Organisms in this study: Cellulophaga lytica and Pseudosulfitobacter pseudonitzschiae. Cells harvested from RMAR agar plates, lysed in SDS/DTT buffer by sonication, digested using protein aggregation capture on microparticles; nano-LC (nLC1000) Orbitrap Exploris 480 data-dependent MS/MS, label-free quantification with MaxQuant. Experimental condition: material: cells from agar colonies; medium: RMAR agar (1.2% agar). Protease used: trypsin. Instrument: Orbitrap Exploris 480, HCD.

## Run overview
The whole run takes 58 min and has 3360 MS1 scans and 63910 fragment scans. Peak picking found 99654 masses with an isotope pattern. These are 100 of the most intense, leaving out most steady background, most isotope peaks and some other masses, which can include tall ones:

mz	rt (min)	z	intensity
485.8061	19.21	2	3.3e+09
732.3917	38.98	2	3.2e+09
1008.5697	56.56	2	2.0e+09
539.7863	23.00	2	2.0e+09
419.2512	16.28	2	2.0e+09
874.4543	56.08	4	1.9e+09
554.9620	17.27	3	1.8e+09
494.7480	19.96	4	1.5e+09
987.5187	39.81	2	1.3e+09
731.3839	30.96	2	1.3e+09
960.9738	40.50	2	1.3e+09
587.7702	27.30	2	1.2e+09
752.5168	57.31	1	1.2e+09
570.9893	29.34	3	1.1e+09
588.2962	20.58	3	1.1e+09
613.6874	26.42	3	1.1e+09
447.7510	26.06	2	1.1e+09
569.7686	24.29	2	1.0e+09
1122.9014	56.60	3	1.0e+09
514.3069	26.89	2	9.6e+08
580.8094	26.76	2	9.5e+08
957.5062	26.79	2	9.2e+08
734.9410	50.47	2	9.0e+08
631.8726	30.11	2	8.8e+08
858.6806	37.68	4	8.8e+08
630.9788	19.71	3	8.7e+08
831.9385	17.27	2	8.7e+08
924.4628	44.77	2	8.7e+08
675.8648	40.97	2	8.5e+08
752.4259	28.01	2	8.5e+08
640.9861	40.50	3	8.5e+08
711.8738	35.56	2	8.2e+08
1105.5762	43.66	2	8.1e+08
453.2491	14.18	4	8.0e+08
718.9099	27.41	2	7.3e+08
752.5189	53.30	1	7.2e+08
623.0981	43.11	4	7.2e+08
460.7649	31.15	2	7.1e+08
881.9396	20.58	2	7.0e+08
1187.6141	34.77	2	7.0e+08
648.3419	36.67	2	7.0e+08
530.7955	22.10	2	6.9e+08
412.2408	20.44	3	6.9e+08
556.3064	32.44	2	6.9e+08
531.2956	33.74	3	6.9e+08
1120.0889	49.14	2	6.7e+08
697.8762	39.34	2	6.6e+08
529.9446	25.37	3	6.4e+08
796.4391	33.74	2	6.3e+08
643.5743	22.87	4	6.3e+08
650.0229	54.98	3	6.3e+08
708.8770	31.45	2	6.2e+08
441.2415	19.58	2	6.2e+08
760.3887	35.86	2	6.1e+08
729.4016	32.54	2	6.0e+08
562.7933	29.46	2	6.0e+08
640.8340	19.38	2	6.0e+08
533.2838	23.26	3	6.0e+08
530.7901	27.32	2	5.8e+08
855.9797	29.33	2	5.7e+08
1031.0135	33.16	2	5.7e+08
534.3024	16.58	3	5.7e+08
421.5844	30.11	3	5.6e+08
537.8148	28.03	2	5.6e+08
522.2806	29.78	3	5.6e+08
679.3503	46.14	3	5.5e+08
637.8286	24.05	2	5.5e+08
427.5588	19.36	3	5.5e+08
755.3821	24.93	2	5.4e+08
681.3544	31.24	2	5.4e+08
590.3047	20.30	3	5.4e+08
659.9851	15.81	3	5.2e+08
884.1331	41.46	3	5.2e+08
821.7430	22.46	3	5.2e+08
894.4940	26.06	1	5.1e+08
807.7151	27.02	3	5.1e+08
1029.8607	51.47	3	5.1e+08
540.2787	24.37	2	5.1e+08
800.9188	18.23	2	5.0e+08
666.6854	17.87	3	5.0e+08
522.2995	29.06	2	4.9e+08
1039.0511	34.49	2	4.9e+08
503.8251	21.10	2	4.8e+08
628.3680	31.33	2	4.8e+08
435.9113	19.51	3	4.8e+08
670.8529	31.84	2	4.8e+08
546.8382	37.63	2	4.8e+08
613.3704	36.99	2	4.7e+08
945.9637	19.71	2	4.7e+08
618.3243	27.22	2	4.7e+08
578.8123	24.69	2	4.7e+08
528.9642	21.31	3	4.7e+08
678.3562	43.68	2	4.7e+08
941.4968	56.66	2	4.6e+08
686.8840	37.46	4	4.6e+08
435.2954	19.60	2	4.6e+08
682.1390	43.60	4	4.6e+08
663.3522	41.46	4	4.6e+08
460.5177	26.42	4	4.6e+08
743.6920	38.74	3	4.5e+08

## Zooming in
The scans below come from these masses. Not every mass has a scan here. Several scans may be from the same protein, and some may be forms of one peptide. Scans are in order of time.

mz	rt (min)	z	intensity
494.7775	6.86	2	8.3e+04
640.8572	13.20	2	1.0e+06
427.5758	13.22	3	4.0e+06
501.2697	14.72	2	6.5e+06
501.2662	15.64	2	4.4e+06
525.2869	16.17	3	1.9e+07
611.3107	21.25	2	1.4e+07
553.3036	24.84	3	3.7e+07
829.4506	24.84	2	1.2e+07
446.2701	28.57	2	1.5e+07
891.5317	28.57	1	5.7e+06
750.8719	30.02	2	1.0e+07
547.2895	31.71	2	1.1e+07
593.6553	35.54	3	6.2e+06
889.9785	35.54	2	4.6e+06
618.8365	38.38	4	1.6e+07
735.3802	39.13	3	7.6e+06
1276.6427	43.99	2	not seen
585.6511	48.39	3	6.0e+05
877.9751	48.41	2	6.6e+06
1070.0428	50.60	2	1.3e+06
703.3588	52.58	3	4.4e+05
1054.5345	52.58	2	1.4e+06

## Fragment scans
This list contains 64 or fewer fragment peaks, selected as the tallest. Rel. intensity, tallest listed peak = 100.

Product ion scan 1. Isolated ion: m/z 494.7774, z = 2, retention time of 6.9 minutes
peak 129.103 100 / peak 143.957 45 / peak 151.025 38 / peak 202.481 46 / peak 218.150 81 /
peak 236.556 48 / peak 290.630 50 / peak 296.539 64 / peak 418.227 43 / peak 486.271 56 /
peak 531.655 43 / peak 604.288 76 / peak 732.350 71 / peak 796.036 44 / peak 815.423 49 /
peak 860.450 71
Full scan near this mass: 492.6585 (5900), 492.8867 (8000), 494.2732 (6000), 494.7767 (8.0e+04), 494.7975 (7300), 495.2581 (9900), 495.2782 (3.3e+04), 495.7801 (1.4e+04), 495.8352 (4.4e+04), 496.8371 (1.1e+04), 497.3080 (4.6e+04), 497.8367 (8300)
Peak assignments: 218.150 y(2) +AK; 418.227 y(4) +AE; 604.288 y(6) +AD; 732.350 y(7) +Q; 860.450 y(8) +K; 129.103 y(1)-H2O; 486.271 p-NH3^2+
Candidates:
1. KKQADAEAK (very high)

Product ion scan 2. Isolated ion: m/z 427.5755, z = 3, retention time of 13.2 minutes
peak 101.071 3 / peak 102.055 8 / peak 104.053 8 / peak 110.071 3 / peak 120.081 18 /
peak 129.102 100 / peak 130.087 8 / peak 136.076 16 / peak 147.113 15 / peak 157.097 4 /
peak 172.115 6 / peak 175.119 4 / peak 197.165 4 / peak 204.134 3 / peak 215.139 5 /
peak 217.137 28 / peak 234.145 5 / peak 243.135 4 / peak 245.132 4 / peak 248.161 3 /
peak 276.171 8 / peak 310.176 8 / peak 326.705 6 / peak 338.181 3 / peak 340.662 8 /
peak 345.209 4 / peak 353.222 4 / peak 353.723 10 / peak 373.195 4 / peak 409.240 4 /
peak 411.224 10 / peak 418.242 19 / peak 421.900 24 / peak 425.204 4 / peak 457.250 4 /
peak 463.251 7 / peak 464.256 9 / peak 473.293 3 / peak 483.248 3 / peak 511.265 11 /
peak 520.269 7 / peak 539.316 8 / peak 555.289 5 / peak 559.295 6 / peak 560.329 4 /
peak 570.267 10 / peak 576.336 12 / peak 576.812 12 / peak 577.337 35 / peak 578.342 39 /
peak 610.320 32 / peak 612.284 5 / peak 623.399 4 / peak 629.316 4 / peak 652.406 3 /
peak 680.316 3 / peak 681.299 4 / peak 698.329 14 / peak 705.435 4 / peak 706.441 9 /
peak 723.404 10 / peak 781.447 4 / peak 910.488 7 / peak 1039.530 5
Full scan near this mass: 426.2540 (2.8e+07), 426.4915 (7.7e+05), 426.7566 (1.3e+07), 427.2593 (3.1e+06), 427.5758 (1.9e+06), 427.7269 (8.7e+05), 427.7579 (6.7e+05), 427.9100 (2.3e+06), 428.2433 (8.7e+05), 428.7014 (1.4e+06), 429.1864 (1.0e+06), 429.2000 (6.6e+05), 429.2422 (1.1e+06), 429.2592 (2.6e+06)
Peak assignments: 147.113 y(1) +K; 248.161 y(2) +T; 411.224 y(3) +Y; 539.316 y(4) +K; 652.406 y(5) +L; 326.705 y(5)^2+; 781.447 y(6) +E; 910.488 y(7) +E; 1039.530 y(8) +E; 520.269 y(8)^2+; 576.812 y(9)^2+ +I; 629.316 b(5); 129.102 y(1)-H2O; 130.087 y(1)-NH3; 511.265 y(8)-H2O^2+; 353.222 b(3)-H2O; 483.248 b(4)-NH3; 612.284 b(5)-NH3; 559.295 b(9)-NH3^2+; 421.900 p-NH3^3+; 102.055 imm. E; 136.076 imm. Y
Candidates:
1. KIEEELKYTK (very high)

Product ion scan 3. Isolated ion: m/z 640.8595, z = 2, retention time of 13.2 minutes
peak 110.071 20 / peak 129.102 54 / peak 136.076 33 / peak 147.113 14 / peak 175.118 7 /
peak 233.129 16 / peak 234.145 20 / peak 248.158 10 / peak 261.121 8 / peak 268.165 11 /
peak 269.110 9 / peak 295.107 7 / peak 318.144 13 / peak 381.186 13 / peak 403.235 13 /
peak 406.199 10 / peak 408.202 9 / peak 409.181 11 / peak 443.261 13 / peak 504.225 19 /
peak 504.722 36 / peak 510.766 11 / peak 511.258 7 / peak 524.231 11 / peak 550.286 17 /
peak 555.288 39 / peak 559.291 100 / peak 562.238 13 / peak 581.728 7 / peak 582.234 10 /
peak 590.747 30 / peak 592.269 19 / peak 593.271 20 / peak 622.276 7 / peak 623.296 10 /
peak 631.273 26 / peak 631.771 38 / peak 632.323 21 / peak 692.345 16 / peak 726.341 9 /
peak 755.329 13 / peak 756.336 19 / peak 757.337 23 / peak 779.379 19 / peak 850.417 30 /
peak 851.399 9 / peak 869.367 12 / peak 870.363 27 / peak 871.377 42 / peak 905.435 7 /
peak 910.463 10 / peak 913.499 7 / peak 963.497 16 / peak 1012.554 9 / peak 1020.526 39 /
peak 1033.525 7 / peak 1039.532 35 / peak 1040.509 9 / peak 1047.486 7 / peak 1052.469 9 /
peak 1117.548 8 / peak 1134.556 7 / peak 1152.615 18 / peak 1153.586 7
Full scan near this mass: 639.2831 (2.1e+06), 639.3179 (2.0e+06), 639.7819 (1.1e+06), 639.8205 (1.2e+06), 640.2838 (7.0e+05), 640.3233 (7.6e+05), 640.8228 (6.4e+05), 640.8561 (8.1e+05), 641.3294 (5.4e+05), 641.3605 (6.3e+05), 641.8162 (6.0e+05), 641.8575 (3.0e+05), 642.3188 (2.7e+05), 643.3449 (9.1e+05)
The same neutral mass as scan 2, in a different charge state and at about the same time. Shared peaks include scan 2's y(1), y(2) and y(8).
Peak assignments: 147.113 y(1) +K; 248.158 y(2) +T; 1039.532 y(8); 1152.615 y(9) +I; 129.102 y(1)-H2O; 511.258 y(8)-H2O^2+; 559.291 b(9)-NH3^2+; 136.076 imm. Y
Candidates:
1. KIEEELKYTK (high)

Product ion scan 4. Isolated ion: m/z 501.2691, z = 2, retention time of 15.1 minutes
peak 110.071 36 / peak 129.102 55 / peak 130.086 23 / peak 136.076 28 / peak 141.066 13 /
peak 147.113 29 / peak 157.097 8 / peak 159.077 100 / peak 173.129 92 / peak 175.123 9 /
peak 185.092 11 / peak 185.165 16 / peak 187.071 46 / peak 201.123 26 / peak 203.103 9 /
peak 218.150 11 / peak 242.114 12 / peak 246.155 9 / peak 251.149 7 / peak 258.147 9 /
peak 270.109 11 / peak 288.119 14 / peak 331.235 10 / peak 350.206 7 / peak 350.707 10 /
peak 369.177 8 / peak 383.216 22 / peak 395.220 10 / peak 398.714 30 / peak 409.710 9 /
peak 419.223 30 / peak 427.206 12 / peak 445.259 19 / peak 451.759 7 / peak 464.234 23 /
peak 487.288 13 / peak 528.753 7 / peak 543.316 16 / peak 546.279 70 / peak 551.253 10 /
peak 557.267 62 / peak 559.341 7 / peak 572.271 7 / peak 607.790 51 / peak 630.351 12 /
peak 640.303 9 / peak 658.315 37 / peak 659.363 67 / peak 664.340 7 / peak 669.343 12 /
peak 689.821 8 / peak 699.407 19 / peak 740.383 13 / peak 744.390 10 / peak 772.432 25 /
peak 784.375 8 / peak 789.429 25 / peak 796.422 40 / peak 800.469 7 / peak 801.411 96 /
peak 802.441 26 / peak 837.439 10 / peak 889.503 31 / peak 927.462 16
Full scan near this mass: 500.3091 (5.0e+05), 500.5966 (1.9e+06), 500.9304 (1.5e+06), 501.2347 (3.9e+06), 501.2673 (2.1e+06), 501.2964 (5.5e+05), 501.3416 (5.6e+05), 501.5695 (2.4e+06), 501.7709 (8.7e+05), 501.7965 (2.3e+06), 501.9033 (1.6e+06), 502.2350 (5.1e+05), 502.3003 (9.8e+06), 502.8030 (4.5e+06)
Peak assignments: 147.113 y(1) +K; 331.235 y(3) +AL; 543.316 y(5) +PD; 630.351 y(6) +S; 744.390 y(7) +N; 801.411 y(8) +G; 201.123 b(2) +SL; 258.147 b(3) +G; 129.102 y(1)-H2O; 130.086 y(1)-NH3; 784.375 y(8)-NH3; 173.129 a(2)
Candidates:
1. SLGNSPDALK (very high)

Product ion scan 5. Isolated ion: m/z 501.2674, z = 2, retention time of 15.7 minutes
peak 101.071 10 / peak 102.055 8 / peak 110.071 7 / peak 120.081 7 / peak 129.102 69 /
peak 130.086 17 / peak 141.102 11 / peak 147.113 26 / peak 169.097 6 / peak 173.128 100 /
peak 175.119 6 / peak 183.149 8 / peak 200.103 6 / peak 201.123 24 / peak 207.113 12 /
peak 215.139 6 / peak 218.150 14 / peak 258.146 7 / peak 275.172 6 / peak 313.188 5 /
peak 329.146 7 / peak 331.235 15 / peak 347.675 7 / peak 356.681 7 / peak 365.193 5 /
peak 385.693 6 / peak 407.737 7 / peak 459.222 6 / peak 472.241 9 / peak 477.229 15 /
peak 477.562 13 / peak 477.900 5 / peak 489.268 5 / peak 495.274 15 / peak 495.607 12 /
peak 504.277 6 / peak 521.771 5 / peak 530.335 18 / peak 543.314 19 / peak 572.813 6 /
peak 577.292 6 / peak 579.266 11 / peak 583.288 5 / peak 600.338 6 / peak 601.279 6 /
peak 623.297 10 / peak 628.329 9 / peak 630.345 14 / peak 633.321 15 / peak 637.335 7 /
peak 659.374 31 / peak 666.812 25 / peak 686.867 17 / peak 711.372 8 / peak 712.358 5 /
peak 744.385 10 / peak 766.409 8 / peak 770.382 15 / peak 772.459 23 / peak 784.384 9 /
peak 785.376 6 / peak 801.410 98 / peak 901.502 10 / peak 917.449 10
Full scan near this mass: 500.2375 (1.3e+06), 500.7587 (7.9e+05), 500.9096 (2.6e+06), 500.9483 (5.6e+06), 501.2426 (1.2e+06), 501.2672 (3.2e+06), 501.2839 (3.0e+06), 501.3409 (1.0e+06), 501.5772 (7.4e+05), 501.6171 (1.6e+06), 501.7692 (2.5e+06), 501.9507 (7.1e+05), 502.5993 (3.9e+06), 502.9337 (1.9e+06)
Same precursor as scan 4. The peaks in common include that scan's b(2), b(3), y(1), y(3), y(5), y(6), y(7) and y(8).
Peak assignments: 147.113 y(1) +K; 331.235 y(3) +AL; 543.314 y(5) +PD; 630.345 y(6) +S; 744.385 y(7) +N; 801.410 y(8) +G; 201.123 b(2) +SL; 258.146 b(3) +G; 459.222 b(5) +NS; 129.102 y(1)-H2O; 130.086 y(1)-NH3; 784.384 y(8)-NH3; 173.128 a(2)
Candidates:
1. SLGNSPDALK (very high)
Probable second peptide in the scan: APSAQEFHEETVR/3 at m/z 500.91, with 169.097 b(2); 175.119 y(1); 504.277 y(4); 633.321 y(5); 770.382 y(6); 917.449 y(7)

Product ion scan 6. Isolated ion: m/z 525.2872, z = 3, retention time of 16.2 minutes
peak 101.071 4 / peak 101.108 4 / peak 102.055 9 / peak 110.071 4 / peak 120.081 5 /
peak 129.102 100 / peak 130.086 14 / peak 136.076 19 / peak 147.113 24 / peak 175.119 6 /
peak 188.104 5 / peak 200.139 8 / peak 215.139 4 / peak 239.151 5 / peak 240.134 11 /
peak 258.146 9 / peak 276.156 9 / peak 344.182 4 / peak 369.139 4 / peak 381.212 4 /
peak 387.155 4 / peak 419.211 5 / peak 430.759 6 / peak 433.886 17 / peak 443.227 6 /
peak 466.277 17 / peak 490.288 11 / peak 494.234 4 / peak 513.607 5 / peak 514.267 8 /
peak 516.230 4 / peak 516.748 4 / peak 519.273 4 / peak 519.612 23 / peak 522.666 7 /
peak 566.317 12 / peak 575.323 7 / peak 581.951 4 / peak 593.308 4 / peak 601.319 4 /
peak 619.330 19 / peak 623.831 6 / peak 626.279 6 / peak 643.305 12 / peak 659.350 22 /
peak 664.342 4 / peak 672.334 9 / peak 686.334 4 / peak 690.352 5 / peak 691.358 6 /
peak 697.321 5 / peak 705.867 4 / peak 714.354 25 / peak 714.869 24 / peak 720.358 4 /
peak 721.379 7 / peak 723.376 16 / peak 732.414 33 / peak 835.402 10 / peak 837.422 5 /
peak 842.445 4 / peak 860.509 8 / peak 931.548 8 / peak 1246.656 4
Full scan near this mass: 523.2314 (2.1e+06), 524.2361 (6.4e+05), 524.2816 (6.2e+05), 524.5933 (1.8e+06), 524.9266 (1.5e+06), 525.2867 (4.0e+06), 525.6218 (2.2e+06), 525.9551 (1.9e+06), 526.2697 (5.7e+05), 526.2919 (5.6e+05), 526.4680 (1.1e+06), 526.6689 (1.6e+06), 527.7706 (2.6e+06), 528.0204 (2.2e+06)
Peak assignments: 147.113 y(1) +K; 276.156 y(2) +E; 490.288 y(4) +TL; 619.330 y(5) +E; 732.414 y(6) +I; 860.509 y(7) +K; 430.759 y(7)^2+; 931.548 y(8) +A; 466.277 y(8)^2+; 566.317 y(10)^2+ +AE; 1246.656 y(11) +D; 623.831 y(11)^2+; 659.350 y(12)^2+ +A; 723.376 y(13)^2+ +Q; 443.227 b(4); 514.267 b(5) +A; 643.305 b(6) +E; 842.445 b(8) +AK; 593.308 b(11)^2+ +IET; 129.102 y(1)-H2O; 130.086 y(1)-NH3; 258.146 y(2)-H2O; 601.319 y(5)-H2O; 714.869 y(13)-NH3^2+; 239.151 b(2)-H2O; 240.134 b(2)-NH3; 120.081 b(2)-H2O^2+; 626.279 b(6)-NH3; 697.321 b(7)-NH3; 705.867 b(13)-NH3^2+; 101.108 a(1); 519.612 p-NH3^3+; 200.139 int AK; 215.139 int TL; 344.182 int IET; 387.155 int ADAE; 101.071 imm. Q; 102.055 imm. E
Candidates:
1. KQADAEAKIETLEK (very high)

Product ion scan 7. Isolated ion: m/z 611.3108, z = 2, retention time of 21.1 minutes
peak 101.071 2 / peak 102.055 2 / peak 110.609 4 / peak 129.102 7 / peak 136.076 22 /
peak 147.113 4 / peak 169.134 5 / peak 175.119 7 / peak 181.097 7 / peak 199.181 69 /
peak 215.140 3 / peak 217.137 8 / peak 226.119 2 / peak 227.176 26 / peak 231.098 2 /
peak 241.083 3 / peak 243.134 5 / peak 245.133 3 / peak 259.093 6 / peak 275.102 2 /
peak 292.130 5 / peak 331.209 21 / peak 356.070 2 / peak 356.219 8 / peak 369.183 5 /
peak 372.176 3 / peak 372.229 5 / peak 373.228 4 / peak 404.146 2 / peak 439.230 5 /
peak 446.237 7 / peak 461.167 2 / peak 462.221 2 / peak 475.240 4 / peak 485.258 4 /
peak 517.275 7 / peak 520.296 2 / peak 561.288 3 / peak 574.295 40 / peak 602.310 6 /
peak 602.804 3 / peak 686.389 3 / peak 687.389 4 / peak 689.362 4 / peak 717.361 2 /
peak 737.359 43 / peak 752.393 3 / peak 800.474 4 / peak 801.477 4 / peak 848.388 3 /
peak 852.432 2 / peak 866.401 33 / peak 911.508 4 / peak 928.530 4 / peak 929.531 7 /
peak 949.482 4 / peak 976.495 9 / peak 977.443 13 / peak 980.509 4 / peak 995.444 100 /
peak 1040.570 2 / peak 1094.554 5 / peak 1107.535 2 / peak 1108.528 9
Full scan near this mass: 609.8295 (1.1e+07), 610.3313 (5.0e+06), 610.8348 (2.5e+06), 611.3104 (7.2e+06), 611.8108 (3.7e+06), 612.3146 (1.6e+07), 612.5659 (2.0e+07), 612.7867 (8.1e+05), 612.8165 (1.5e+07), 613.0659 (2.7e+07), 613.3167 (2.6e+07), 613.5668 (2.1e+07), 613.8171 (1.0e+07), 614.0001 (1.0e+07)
Peak assignments: 175.119 y(1) +R; 331.209 y(3) +GV; 446.237 y(4) +D; 517.275 y(5) +A; 574.295 y(6) +G; 737.359 y(7) +Y; 369.183 y(7)^2+; 866.401 y(8) +E; 995.444 y(9) +E; 1108.528 y(10) +I; 227.176 b(2) +LI; 356.219 b(3) +E; 485.258 b(4) +E; 848.388 y(8)-H2O; 199.181 a(2); 602.310 p-H2O^2+; 215.140 int IE-CO; 231.098 int EE-CO; 241.083 int EE-H2O; 243.134 int IE; 259.093 int EE; 292.130 int YGA; 372.176 int IEE; 102.055 imm. E; 136.076 imm. Y
Candidates:
1. LIEEYGADGVR (very high)

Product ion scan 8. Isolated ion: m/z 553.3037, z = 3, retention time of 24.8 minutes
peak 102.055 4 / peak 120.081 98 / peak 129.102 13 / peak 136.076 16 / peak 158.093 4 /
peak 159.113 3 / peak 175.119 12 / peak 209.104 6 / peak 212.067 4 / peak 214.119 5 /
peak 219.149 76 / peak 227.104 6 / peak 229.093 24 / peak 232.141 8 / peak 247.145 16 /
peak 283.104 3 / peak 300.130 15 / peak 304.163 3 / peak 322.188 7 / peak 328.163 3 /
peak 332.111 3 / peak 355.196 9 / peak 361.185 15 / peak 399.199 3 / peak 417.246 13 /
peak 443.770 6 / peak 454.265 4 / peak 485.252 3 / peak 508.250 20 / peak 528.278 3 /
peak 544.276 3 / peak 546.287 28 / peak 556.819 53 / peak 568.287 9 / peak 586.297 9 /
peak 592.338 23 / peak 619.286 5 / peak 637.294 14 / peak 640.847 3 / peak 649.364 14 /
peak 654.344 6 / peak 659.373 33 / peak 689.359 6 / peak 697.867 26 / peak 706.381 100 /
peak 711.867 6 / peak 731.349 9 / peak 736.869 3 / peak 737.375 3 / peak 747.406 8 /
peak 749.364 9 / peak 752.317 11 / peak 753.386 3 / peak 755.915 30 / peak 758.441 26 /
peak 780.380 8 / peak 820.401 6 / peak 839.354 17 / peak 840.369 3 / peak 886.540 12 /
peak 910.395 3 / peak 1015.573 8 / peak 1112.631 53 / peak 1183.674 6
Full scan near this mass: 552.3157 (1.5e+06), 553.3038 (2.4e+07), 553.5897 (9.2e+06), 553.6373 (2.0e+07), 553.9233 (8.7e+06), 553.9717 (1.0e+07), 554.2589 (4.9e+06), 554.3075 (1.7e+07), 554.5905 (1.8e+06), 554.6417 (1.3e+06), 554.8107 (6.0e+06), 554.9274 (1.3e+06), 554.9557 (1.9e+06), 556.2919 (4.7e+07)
Peak assignments: 175.119 y(1) +R; 304.163 y(2) +E; 417.246 y(3) +I; 546.287 y(4) +E; 659.373 y(5) +I; 758.441 y(6) +V; 886.540 y(7) +K; 443.770 y(7)^2+; 1015.573 y(8) +E; 1183.674 y(10) +AP; 592.338 y(10)^2+; 649.364 y(11)^2+ +N; 706.381 y(12)^2+ +N; 755.915 y(13)^2+ +V; 247.145 b(2) +FV; 361.185 b(3) +N; 1112.631 b(10); 556.819 b(10)^2+; 158.093 y(1)-NH3; 528.278 y(4)-H2O; 640.847 y(11)-NH3^2+; 697.867 y(12)-NH3^2+; 747.406 y(13)-NH3^2+; 219.149 a(2); 214.119 int VN; 227.104 int PE; 229.093 int NN; 300.130 int NNA; 328.163 int VNN; 355.196 int PEK; 399.199 int VNNA; 454.265 int PEKV; 102.055 imm. E; 120.081 imm. F
Candidates:
1. FVNNAPEKVIEIER (very high)

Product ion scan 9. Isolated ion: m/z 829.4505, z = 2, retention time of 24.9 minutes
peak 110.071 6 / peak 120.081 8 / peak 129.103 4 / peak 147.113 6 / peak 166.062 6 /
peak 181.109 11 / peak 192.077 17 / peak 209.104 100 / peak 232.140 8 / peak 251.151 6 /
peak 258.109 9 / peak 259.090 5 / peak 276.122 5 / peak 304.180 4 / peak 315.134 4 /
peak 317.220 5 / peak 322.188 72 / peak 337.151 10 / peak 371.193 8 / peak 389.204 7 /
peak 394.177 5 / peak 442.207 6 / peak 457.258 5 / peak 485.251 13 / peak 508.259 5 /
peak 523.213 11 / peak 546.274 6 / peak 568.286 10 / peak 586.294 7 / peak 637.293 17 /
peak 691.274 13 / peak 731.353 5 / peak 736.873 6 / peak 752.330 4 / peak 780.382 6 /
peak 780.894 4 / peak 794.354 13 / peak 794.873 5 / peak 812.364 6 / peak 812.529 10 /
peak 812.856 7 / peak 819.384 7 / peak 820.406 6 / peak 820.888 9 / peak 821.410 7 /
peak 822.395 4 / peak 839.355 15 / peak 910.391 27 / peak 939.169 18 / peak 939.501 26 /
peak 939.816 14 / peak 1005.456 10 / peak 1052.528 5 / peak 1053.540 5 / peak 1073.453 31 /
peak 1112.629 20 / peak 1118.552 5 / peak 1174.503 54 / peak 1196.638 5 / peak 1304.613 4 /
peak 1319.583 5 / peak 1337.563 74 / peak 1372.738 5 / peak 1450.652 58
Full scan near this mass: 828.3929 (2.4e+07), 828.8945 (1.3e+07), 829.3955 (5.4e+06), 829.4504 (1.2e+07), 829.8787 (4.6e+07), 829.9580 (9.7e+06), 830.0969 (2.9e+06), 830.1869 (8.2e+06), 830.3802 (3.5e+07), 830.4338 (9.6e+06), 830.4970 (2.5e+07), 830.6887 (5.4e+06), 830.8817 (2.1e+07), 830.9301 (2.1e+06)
Peak assignments: 546.274 b(5); 1112.629 b(10); 120.081 imm. F
Candidates:
1. FVNNAPEKVIEIER (low)
Probable second peptide in the scan: AHLYTYASDEFEGR/2 at m/z 829.88, with 209.104 b(2); 232.140 y(2); 322.188 b(3); 485.251 b(4); 586.294 b(5); 637.293 y(5); 839.355 y(7); 910.391 y(8); 1073.453 y(9); 1174.503 y(10); 1337.563 y(11); 1450.652 y(12)

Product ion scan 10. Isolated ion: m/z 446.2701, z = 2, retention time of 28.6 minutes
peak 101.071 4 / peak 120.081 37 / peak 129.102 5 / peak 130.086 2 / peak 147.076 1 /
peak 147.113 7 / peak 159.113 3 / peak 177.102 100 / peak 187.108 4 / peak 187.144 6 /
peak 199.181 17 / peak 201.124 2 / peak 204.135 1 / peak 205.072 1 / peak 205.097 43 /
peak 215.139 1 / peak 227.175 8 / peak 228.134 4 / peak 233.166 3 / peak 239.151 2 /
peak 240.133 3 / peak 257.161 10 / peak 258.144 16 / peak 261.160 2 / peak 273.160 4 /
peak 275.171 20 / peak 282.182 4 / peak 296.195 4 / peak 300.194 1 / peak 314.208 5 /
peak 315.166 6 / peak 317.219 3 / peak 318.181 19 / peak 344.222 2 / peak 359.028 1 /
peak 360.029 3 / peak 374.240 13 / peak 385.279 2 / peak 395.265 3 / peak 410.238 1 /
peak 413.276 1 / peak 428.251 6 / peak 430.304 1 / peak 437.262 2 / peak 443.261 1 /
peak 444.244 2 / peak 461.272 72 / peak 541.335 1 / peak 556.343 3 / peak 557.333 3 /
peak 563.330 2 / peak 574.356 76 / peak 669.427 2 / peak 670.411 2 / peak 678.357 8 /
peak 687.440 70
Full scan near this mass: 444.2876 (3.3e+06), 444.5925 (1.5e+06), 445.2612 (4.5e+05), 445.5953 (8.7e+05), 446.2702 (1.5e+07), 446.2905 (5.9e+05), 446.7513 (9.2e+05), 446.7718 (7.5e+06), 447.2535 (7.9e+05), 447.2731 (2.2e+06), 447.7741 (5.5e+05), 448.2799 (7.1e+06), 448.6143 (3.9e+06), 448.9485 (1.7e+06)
Peak assignments: 147.113 y(1) +K; 275.171 y(2) +Q; 374.240 y(3) +V; 461.272 y(4) +S; 574.356 y(5) +I; 687.440 y(6) +L; 344.222 y(6)^2+; 205.097 b(2) +GF; 318.181 b(3) +L; 129.102 y(1)-H2O; 130.086 y(1)-NH3; 257.161 y(2)-H2O; 258.144 y(2)-NH3; 443.261 y(4)-H2O; 444.244 y(4)-NH3; 556.343 y(5)-H2O; 557.333 y(5)-NH3; 669.427 y(6)-H2O; 670.411 y(6)-NH3; 177.102 a(2); 437.262 p-H2O^2+; 159.113 int SV-CO; 187.108 int SV; 199.181 int LI-CO; 201.124 int IS; 227.175 int LI; 228.134 int VQ; 233.166 int FL-CO; 261.160 int FL; 282.182 int ISV-H2O; 296.195 int LIS-H2O; 300.194 int ISV; 314.208 int LIS; 315.166 int SVQ; 413.276 int LISV; 428.251 int ISVQ; 101.071 imm. Q; 120.081 imm. F
Candidates:
1. GFLISVQK (very high)

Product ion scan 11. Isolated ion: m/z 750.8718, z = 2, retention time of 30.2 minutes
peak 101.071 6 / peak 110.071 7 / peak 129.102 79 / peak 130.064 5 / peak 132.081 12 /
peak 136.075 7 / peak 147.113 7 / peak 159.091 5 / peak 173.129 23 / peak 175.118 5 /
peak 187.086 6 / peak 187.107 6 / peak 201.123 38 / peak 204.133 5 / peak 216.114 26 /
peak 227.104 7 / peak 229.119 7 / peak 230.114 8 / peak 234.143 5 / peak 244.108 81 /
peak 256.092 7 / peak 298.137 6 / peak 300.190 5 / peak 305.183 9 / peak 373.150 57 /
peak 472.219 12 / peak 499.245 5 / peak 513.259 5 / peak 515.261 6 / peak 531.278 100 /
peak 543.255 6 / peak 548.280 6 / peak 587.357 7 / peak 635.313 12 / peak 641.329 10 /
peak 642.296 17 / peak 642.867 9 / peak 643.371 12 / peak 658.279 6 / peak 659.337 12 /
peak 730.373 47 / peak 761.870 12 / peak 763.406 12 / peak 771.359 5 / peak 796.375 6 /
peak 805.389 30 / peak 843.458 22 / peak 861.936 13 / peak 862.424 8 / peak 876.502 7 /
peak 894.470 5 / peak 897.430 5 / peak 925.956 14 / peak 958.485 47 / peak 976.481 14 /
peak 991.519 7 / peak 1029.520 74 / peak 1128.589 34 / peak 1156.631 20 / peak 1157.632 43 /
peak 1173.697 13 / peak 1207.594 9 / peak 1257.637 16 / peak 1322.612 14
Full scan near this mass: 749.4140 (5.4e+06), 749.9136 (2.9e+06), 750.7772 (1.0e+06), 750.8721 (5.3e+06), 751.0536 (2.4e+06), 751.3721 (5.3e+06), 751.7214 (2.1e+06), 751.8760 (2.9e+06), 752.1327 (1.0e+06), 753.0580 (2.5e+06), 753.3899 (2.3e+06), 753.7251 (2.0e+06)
Peak assignments: 147.113 y(1) +K; 234.143 y(2) +S; 305.183 y(3) +A; 531.278 y(5) +PE; 659.337 y(6) +Q; 730.373 y(7) +A; 843.458 y(8) +I; 958.485 y(9) +D; 1029.520 y(10) +A; 515.261 y(10)^2+; 1128.589 y(11) +V; 1257.637 y(12) +E; 244.108 b(2) +GW; 373.150 b(3) +E; 472.219 b(4) +V; 543.255 b(5) +A; 658.279 b(6) +D; 771.359 b(7) +I; 129.102 y(1)-H2O; 641.329 y(6)-H2O; 216.114 a(2); 201.123 int EV-CO; 227.104 int PE; 229.119 int EV; 298.137 int PEA; 101.071 imm. Q; 159.091 imm. W
Candidates:
1. GWEVADIAQPEASK (very high)

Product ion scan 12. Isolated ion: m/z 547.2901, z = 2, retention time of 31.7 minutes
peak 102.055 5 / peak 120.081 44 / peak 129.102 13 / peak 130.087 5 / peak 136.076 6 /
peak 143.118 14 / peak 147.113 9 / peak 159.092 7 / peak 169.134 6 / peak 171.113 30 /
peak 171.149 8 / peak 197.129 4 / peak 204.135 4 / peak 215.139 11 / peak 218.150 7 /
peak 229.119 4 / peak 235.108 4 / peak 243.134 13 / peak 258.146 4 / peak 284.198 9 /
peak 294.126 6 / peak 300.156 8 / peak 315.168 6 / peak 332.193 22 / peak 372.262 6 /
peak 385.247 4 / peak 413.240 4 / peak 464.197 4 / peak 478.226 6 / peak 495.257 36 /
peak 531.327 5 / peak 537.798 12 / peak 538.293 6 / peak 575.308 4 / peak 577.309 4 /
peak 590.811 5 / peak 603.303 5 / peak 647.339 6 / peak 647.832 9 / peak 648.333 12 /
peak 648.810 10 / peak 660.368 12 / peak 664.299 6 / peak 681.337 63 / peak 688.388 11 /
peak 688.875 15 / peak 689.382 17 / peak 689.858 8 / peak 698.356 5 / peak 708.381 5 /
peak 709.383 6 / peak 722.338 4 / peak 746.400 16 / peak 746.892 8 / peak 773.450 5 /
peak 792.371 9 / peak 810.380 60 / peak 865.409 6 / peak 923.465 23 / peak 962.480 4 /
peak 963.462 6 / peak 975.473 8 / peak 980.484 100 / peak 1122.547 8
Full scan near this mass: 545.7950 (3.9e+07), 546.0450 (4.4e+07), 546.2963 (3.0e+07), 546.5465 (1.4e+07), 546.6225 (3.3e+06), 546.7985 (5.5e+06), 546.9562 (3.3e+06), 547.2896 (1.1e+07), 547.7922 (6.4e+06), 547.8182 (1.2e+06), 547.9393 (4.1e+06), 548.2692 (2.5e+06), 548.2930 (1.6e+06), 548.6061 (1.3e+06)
Peak assignments: 147.113 y(1) +K; 218.150 y(2) +A; 332.193 y(3) +N; 495.257 y(4) +Y; 681.337 y(5) +W; 810.380 y(6) +E; 923.465 y(7) +L; 980.484 y(8) +G; 171.113 b(2) +IG; 284.198 b(3) +L; 413.240 b(4) +E; 129.102 y(1)-H2O; 130.087 y(1)-NH3; 315.168 y(3)-NH3; 478.226 y(4)-NH3; 792.371 y(6)-H2O; 962.480 y(8)-H2O; 963.462 y(8)-NH3; 143.118 a(2); 385.247 a(4); 215.139 int LE-CO; 243.134 int LE; 300.156 int GLE; 464.197 int WYN; 102.055 imm. E; 136.076 imm. Y; 159.092 imm. W
Candidates:
1. IGLEWYNAK (very high)

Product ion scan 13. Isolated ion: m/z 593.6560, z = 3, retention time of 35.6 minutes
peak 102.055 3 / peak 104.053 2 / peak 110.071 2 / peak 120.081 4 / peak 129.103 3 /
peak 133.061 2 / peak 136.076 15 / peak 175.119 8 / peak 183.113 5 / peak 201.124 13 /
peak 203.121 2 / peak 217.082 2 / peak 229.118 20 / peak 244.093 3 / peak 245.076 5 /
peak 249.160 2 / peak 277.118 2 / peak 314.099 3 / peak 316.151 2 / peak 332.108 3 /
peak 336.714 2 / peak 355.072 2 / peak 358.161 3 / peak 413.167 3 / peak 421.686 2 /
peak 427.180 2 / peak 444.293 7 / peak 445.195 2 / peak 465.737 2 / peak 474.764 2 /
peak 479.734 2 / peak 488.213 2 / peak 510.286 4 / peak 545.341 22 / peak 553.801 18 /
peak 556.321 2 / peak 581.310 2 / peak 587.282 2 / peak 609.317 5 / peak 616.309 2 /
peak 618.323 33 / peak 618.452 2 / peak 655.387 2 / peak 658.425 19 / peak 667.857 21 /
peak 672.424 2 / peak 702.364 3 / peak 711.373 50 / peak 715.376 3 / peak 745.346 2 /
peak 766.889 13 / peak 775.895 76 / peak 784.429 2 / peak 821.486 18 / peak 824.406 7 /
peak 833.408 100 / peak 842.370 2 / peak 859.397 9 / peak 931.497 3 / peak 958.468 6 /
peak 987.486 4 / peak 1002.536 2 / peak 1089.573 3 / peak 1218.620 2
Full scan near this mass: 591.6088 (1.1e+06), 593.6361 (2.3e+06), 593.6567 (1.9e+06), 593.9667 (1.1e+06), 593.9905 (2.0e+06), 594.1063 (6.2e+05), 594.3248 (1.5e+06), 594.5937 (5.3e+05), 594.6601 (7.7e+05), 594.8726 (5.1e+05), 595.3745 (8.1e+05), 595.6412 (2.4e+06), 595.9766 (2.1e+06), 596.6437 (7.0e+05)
Peak assignments: 175.119 y(1) +R; 444.293 y(4) +GLV; 545.341 y(5) +T; 658.425 y(6) +L; 821.486 y(7) +Y; 244.093 b(2) +DQ; 616.309 b(5) +KPF; 745.346 b(6) +E; 859.397 b(7) +N; 958.468 b(8) +V; 479.734 b(8)^2+; 842.370 b(7)-NH3; 421.686 b(7)-NH3^2+; 488.213 int PFEN; 587.282 int PFENV; 102.055 imm. E; 120.081 imm. F; 136.076 imm. Y
Candidates:
1. DQKPFENVYLTGLVR (very high)

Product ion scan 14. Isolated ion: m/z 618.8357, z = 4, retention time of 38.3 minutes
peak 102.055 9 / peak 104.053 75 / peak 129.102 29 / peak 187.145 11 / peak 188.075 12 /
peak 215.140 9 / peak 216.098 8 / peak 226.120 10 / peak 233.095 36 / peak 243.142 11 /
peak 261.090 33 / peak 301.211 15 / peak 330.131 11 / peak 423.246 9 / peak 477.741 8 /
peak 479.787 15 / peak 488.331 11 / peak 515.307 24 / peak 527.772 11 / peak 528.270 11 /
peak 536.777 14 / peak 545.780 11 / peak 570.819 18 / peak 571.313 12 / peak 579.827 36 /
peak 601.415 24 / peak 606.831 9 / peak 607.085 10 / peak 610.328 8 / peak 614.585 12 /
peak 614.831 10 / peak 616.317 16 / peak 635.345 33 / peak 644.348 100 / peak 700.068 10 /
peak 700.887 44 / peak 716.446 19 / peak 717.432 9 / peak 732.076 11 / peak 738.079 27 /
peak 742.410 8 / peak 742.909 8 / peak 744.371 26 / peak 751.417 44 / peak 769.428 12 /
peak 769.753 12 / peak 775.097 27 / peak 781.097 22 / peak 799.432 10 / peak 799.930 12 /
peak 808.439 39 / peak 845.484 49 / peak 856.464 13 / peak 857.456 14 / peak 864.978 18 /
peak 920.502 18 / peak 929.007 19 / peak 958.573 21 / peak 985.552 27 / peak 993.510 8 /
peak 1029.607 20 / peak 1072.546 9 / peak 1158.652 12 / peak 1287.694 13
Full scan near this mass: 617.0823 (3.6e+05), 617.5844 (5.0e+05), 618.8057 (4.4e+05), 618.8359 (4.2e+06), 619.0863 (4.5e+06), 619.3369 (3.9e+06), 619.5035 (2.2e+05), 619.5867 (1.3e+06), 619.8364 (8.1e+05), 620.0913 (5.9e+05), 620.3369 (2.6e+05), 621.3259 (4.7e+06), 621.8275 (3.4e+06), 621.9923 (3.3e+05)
Peak assignments: -
Candidates: none found

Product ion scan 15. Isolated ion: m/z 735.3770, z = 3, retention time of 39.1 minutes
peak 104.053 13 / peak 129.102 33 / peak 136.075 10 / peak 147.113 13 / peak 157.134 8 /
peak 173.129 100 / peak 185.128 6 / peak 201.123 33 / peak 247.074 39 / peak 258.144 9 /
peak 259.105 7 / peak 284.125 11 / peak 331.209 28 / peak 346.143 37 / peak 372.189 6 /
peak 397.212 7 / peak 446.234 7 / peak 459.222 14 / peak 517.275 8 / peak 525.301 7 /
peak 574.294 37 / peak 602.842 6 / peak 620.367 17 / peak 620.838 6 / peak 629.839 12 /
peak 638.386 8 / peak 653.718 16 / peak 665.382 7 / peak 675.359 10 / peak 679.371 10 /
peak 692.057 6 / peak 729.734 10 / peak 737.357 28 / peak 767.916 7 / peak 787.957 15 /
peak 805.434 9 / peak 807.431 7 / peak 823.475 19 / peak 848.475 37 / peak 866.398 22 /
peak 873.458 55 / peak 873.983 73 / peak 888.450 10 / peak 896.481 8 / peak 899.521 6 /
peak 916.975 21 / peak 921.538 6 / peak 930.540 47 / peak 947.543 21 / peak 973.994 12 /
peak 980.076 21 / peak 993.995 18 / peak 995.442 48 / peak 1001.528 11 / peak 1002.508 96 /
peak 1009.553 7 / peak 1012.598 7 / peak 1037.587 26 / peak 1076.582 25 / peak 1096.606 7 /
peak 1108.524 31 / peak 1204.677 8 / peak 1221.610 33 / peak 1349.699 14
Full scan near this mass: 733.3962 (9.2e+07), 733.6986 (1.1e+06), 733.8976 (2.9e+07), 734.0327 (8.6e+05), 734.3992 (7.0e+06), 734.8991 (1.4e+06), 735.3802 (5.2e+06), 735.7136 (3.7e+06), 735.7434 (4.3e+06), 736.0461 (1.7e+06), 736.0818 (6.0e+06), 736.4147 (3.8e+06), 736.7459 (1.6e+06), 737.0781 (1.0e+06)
Compared with scan 7, this peptide measures about 982.50 Da heavier. The peaks in common include scan 7's y(3), y(4), y(5), y(6), y(7), y(8), y(9) and y(10).
Peak assignments: 331.209 y(3) +GVR; 446.234 y(4) +D; 517.275 y(5) +A; 574.294 y(6) +G; 737.357 y(7) +Y; 866.398 y(8) +E; 995.442 y(9) +E; 1108.524 y(10) +I; 1221.610 y(11) +L; 1349.699 y(12) +K; 675.359 y(12)^2+; 873.458 y(16)^2+; 916.975 y(17)^2+ +S; 973.994 y(18)^2+ +N; 1002.508 y(19)^2+ +G; 201.123 b(2) +SL; 258.144 b(3) +G; 372.189 b(4) +N; 459.222 b(5) +S; 1096.606 b(11); 993.995 y(19)-NH3^2+; 173.129 a(2); 157.134 int AL-CO; 185.128 int AL; 259.105 int GNS; 284.125 int PDA; 525.301 int PDALK; 638.386 int PDALKL; 136.075 imm. Y
Candidates:
1. SLGNSPDALKLIEEYGADGVR (very high)
Probable second peptide in the scan: MDVLTAKELKEVIDSSSLVK/3 at m/z 735.74, with 147.113 y(1); 247.074 b(2); 346.143 b(3); 848.475 y(8); 888.450 b(8); 947.543 y(9); 1001.528 b(9); 1076.582 y(10); 1204.677 y(11)

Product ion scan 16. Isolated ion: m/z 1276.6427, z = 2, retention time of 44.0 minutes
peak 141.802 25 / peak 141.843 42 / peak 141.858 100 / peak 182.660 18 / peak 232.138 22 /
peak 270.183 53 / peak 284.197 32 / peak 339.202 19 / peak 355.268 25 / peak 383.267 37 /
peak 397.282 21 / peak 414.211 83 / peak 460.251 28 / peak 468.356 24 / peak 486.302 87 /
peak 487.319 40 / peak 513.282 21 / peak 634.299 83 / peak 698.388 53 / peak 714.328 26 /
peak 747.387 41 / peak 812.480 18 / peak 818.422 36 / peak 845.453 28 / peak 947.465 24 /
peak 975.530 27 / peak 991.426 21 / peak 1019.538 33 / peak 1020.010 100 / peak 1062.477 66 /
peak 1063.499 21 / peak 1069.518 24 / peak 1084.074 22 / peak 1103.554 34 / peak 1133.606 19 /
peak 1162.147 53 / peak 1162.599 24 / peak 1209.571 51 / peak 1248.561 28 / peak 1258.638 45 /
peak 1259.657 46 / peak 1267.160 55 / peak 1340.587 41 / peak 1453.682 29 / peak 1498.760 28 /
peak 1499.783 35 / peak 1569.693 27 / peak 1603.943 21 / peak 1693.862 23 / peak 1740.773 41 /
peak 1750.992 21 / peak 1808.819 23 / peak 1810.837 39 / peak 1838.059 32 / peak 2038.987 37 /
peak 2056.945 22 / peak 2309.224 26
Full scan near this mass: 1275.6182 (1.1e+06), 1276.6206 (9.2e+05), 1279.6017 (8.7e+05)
Peak assignments: 460.251 y(4); 634.299 y(5) +C[+71.0371]; 747.387 y(6) +L; 818.422 y(7) +A; 947.465 y(8) +E; 1062.477 y(9) +D; 1209.571 y(10) +F; 1340.587 y(11) +M; 1453.682 y(12) +L; 1810.837 y(16); 270.183 b(3) +VGL; 383.267 b(4) +L; 812.480 b(9); 284.197 int GLL; 397.282 int GLLL
Candidates:
1. VGLLLSSAAGNDLMFDEALC[+71.0371]QQGK as its M+1 isotope (high)
2. VGLLLSSAAGN[+0.9840]DLMFDEALC[+71.0371]QQGK (very low)

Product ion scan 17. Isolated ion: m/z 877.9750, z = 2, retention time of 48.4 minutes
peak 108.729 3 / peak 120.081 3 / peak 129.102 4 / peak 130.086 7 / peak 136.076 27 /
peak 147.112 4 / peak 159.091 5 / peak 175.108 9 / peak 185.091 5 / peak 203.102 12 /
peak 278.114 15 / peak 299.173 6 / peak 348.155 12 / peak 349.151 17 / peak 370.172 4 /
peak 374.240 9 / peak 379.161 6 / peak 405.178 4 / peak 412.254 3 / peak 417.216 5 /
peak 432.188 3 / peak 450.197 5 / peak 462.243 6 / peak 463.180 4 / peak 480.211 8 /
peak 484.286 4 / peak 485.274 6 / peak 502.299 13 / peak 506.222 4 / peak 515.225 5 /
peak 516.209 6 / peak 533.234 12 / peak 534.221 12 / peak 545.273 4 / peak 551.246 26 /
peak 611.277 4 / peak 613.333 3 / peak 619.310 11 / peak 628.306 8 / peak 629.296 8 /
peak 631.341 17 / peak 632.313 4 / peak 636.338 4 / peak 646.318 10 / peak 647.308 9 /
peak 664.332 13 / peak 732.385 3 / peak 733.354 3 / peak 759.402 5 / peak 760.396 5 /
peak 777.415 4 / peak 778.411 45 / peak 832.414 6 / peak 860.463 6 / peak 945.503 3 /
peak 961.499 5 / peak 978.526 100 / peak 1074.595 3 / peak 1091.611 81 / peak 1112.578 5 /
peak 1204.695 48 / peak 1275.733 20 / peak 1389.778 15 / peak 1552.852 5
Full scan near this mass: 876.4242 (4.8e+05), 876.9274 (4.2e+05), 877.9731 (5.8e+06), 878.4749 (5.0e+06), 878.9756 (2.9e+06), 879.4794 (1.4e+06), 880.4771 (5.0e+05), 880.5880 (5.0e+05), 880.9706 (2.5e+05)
Peak assignments: 147.112 y(1) +K; 374.240 y(3) +NL; 502.299 y(4) +Q; 631.341 y(5) +E; 778.411 y(6) +F; 978.526 y(8) +TV; 1091.611 y(9) +I; 1204.695 y(10) +L; 1275.733 y(11) +A; 1389.778 y(12) +N; 1552.852 y(13) +Y; 203.102 b(2) +TT; 480.211 b(4) +YN; 551.246 b(5) +A; 664.332 b(6) +L; 777.415 b(7) +I; 129.102 y(1)-H2O; 130.086 y(1)-NH3; 484.286 y(4)-H2O; 485.274 y(4)-NH3; 613.333 y(5)-H2O; 961.499 y(8)-NH3; 185.091 b(2)-H2O; 348.155 b(3)-H2O; 463.180 b(4)-NH3; 533.234 b(5)-H2O; 534.221 b(5)-NH3; 646.318 b(6)-H2O; 647.308 b(6)-NH3; 759.402 b(7)-H2O; 760.396 b(7)-NH3; 175.108 a(2); 636.338 a(6); 278.114 int YN; 299.173 int NAL; 349.151 int YNA; 379.161 int TYN; 405.178 int FEQ; 412.254 int NALI; 450.197 int TYNA; 120.081 imm. F; 136.076 imm. Y
Candidates:
1. TTYNALITVFEQNLK (very high)

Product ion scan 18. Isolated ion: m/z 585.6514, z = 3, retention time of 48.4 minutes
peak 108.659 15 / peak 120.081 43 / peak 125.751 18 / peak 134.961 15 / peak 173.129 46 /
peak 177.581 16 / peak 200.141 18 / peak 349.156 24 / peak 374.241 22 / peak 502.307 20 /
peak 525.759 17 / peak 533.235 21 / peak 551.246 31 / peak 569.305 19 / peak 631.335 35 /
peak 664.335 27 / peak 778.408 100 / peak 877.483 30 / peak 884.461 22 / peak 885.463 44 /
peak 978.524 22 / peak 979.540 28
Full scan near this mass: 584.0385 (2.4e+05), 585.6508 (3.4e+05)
The same neutral mass as scan 17, at another charge and at about the same time. Recurring here: scan 17's b(5), b(6), y(3), y(4), y(5), y(6) and y(8).
Peak assignments: 374.241 y(3) +NLK; 502.307 y(4) +Q; 631.335 y(5) +E; 778.408 y(6) +F; 877.483 y(7) +V; 978.524 y(8) +T; 551.246 b(5); 664.335 b(6) +L; 533.235 b(5)-H2O; 120.081 imm. F
Candidates:
1. TTYNALITVFEQNLK (very high)

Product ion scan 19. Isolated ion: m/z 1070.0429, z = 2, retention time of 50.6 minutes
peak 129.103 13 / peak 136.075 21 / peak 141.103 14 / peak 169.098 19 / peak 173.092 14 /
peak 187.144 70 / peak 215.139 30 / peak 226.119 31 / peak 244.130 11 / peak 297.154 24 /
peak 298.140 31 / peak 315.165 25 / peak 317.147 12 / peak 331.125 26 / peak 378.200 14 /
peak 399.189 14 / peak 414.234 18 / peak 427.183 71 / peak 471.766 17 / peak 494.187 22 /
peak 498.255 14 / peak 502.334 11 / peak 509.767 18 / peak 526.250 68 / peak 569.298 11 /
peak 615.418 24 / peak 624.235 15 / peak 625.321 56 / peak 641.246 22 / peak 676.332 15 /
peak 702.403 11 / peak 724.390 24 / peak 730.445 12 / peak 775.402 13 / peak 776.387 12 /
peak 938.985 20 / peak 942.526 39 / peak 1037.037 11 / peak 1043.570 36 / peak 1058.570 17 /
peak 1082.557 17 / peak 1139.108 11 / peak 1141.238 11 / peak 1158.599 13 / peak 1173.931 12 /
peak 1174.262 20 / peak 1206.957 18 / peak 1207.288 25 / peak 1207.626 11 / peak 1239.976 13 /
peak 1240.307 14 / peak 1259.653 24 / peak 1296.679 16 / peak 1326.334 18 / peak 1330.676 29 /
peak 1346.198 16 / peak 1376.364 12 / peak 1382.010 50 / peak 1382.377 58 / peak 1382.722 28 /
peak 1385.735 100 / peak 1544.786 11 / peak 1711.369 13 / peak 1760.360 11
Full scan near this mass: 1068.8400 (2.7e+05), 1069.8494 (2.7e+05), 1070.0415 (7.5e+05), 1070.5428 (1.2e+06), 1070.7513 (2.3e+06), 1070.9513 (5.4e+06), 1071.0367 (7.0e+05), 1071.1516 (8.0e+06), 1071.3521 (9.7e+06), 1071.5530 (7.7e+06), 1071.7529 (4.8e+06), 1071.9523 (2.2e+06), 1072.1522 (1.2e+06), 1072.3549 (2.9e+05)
Peak assignments: 702.403 y(6); 1058.570 y(10); 1385.735 y(13) +PMV; 331.125 b(3) +SNE; 494.187 b(4) +Y; 129.103 y(1)-H2O; 624.235 b(5)-NH3; 136.075 imm. Y
Candidates:
1. SNEYFIPMVGAIDIEAEIK (high)

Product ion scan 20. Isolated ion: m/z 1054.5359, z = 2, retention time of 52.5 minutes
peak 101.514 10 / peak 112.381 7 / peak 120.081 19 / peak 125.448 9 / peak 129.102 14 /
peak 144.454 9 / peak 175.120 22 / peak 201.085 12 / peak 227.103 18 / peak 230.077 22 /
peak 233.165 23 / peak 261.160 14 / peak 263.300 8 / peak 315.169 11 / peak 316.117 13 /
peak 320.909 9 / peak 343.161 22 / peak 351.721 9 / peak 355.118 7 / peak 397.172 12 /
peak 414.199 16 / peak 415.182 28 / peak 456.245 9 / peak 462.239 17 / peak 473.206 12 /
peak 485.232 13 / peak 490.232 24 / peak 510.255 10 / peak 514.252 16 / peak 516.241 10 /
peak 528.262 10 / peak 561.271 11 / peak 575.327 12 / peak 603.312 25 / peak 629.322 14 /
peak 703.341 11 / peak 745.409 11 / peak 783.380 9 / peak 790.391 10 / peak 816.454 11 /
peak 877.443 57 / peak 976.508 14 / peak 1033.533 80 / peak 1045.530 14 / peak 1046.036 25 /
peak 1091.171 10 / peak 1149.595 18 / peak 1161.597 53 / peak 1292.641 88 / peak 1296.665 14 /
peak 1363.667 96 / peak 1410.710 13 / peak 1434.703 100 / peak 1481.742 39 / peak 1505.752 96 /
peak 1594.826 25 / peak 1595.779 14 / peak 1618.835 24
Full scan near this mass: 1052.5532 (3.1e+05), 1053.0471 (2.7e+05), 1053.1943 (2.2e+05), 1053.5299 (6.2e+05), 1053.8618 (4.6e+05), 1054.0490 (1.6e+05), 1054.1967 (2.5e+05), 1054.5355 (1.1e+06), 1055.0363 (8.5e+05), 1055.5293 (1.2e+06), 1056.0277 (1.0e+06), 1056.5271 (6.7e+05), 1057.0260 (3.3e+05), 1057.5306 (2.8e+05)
Peak assignments: 175.120 y(1) +R; 816.454 y(8); 1149.595 y(11) +DFA; 1296.665 y(12) +F; 1410.710 y(13) +N; 1481.742 y(14) +A; 1594.826 y(15) +I; 415.182 b(4); 514.252 b(5) +V; 1363.667 b(13); 397.172 b(4)-H2O; 1045.530 p-H2O^2+; 1046.036 p-NH3^2+; 316.117 int DEA; 120.081 imm. F
Candidates:
1. VDEAVIANFDFAAEVVSGVR (high)
Probable second peptide in the scan: LFNNIAAAMQGVSMEIIER/2 at m/z 1054.04, with 261.160 b(2); 877.443 y(7); 1033.533 y(9); 1161.597 y(10); 1292.641 y(11); 1505.752 y(14); 1618.835 y(15)

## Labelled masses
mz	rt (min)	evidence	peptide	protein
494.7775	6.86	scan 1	KKQADAEAK	valS
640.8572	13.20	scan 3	KIEEELKYTK	valS
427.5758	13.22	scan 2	KIEEELKYTK	valS
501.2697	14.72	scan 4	SLGNSPDALK	valS
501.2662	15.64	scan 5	SLGNSPDALK	valS
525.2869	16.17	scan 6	KQADAEAKIETLEK	valS
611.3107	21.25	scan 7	LIEEYGADGVR	valS
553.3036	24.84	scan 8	FVNNAPEKVIEIER	valS
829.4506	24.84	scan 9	FVNNAPEKVIEIER (uncertain)	valS, if the peptide is right
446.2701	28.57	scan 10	GFLISVQK	valS
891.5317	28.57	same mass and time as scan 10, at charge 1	GFLISVQK	valS
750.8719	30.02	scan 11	GWEVADIAQPEASK	valS
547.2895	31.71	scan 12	IGLEWYNAK	valS
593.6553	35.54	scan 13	DQKPFENVYLTGLVR	valS
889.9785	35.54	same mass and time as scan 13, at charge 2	DQKPFENVYLTGLVR	valS
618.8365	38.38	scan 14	unknown	-
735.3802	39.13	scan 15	SLGNSPDALKLIEEYGADGVR	valS
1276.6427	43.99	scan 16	VGLLLSSAAGNDLMFDEALC[+71.0371]QQGK as its M+1 isotope	valS
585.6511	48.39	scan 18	TTYNALITVFEQNLK	valS
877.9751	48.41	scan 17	TTYNALITVFEQNLK	valS
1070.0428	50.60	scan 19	SNEYFIPMVGAIDIEAEIK	valS
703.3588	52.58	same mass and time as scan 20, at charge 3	VDEAVIANFDFAAEVVSGVR	valS
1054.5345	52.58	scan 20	VDEAVIANFDFAAEVVSGVR	valS

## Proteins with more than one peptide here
- Scans 1, 2, 3, 4, 5, 6, 7, 8, 10, 11, 12, 13, 15, 16, 17, 18, 19 and 20: 15 peptides of Valine--tRNA ligase (valS, F0RAM1). These scans cover residues 516-530, 540-584, 599-621, 672-686, 723-742, 800-836 and 843-871 of its 877 residues. Scan 9 may belong here too.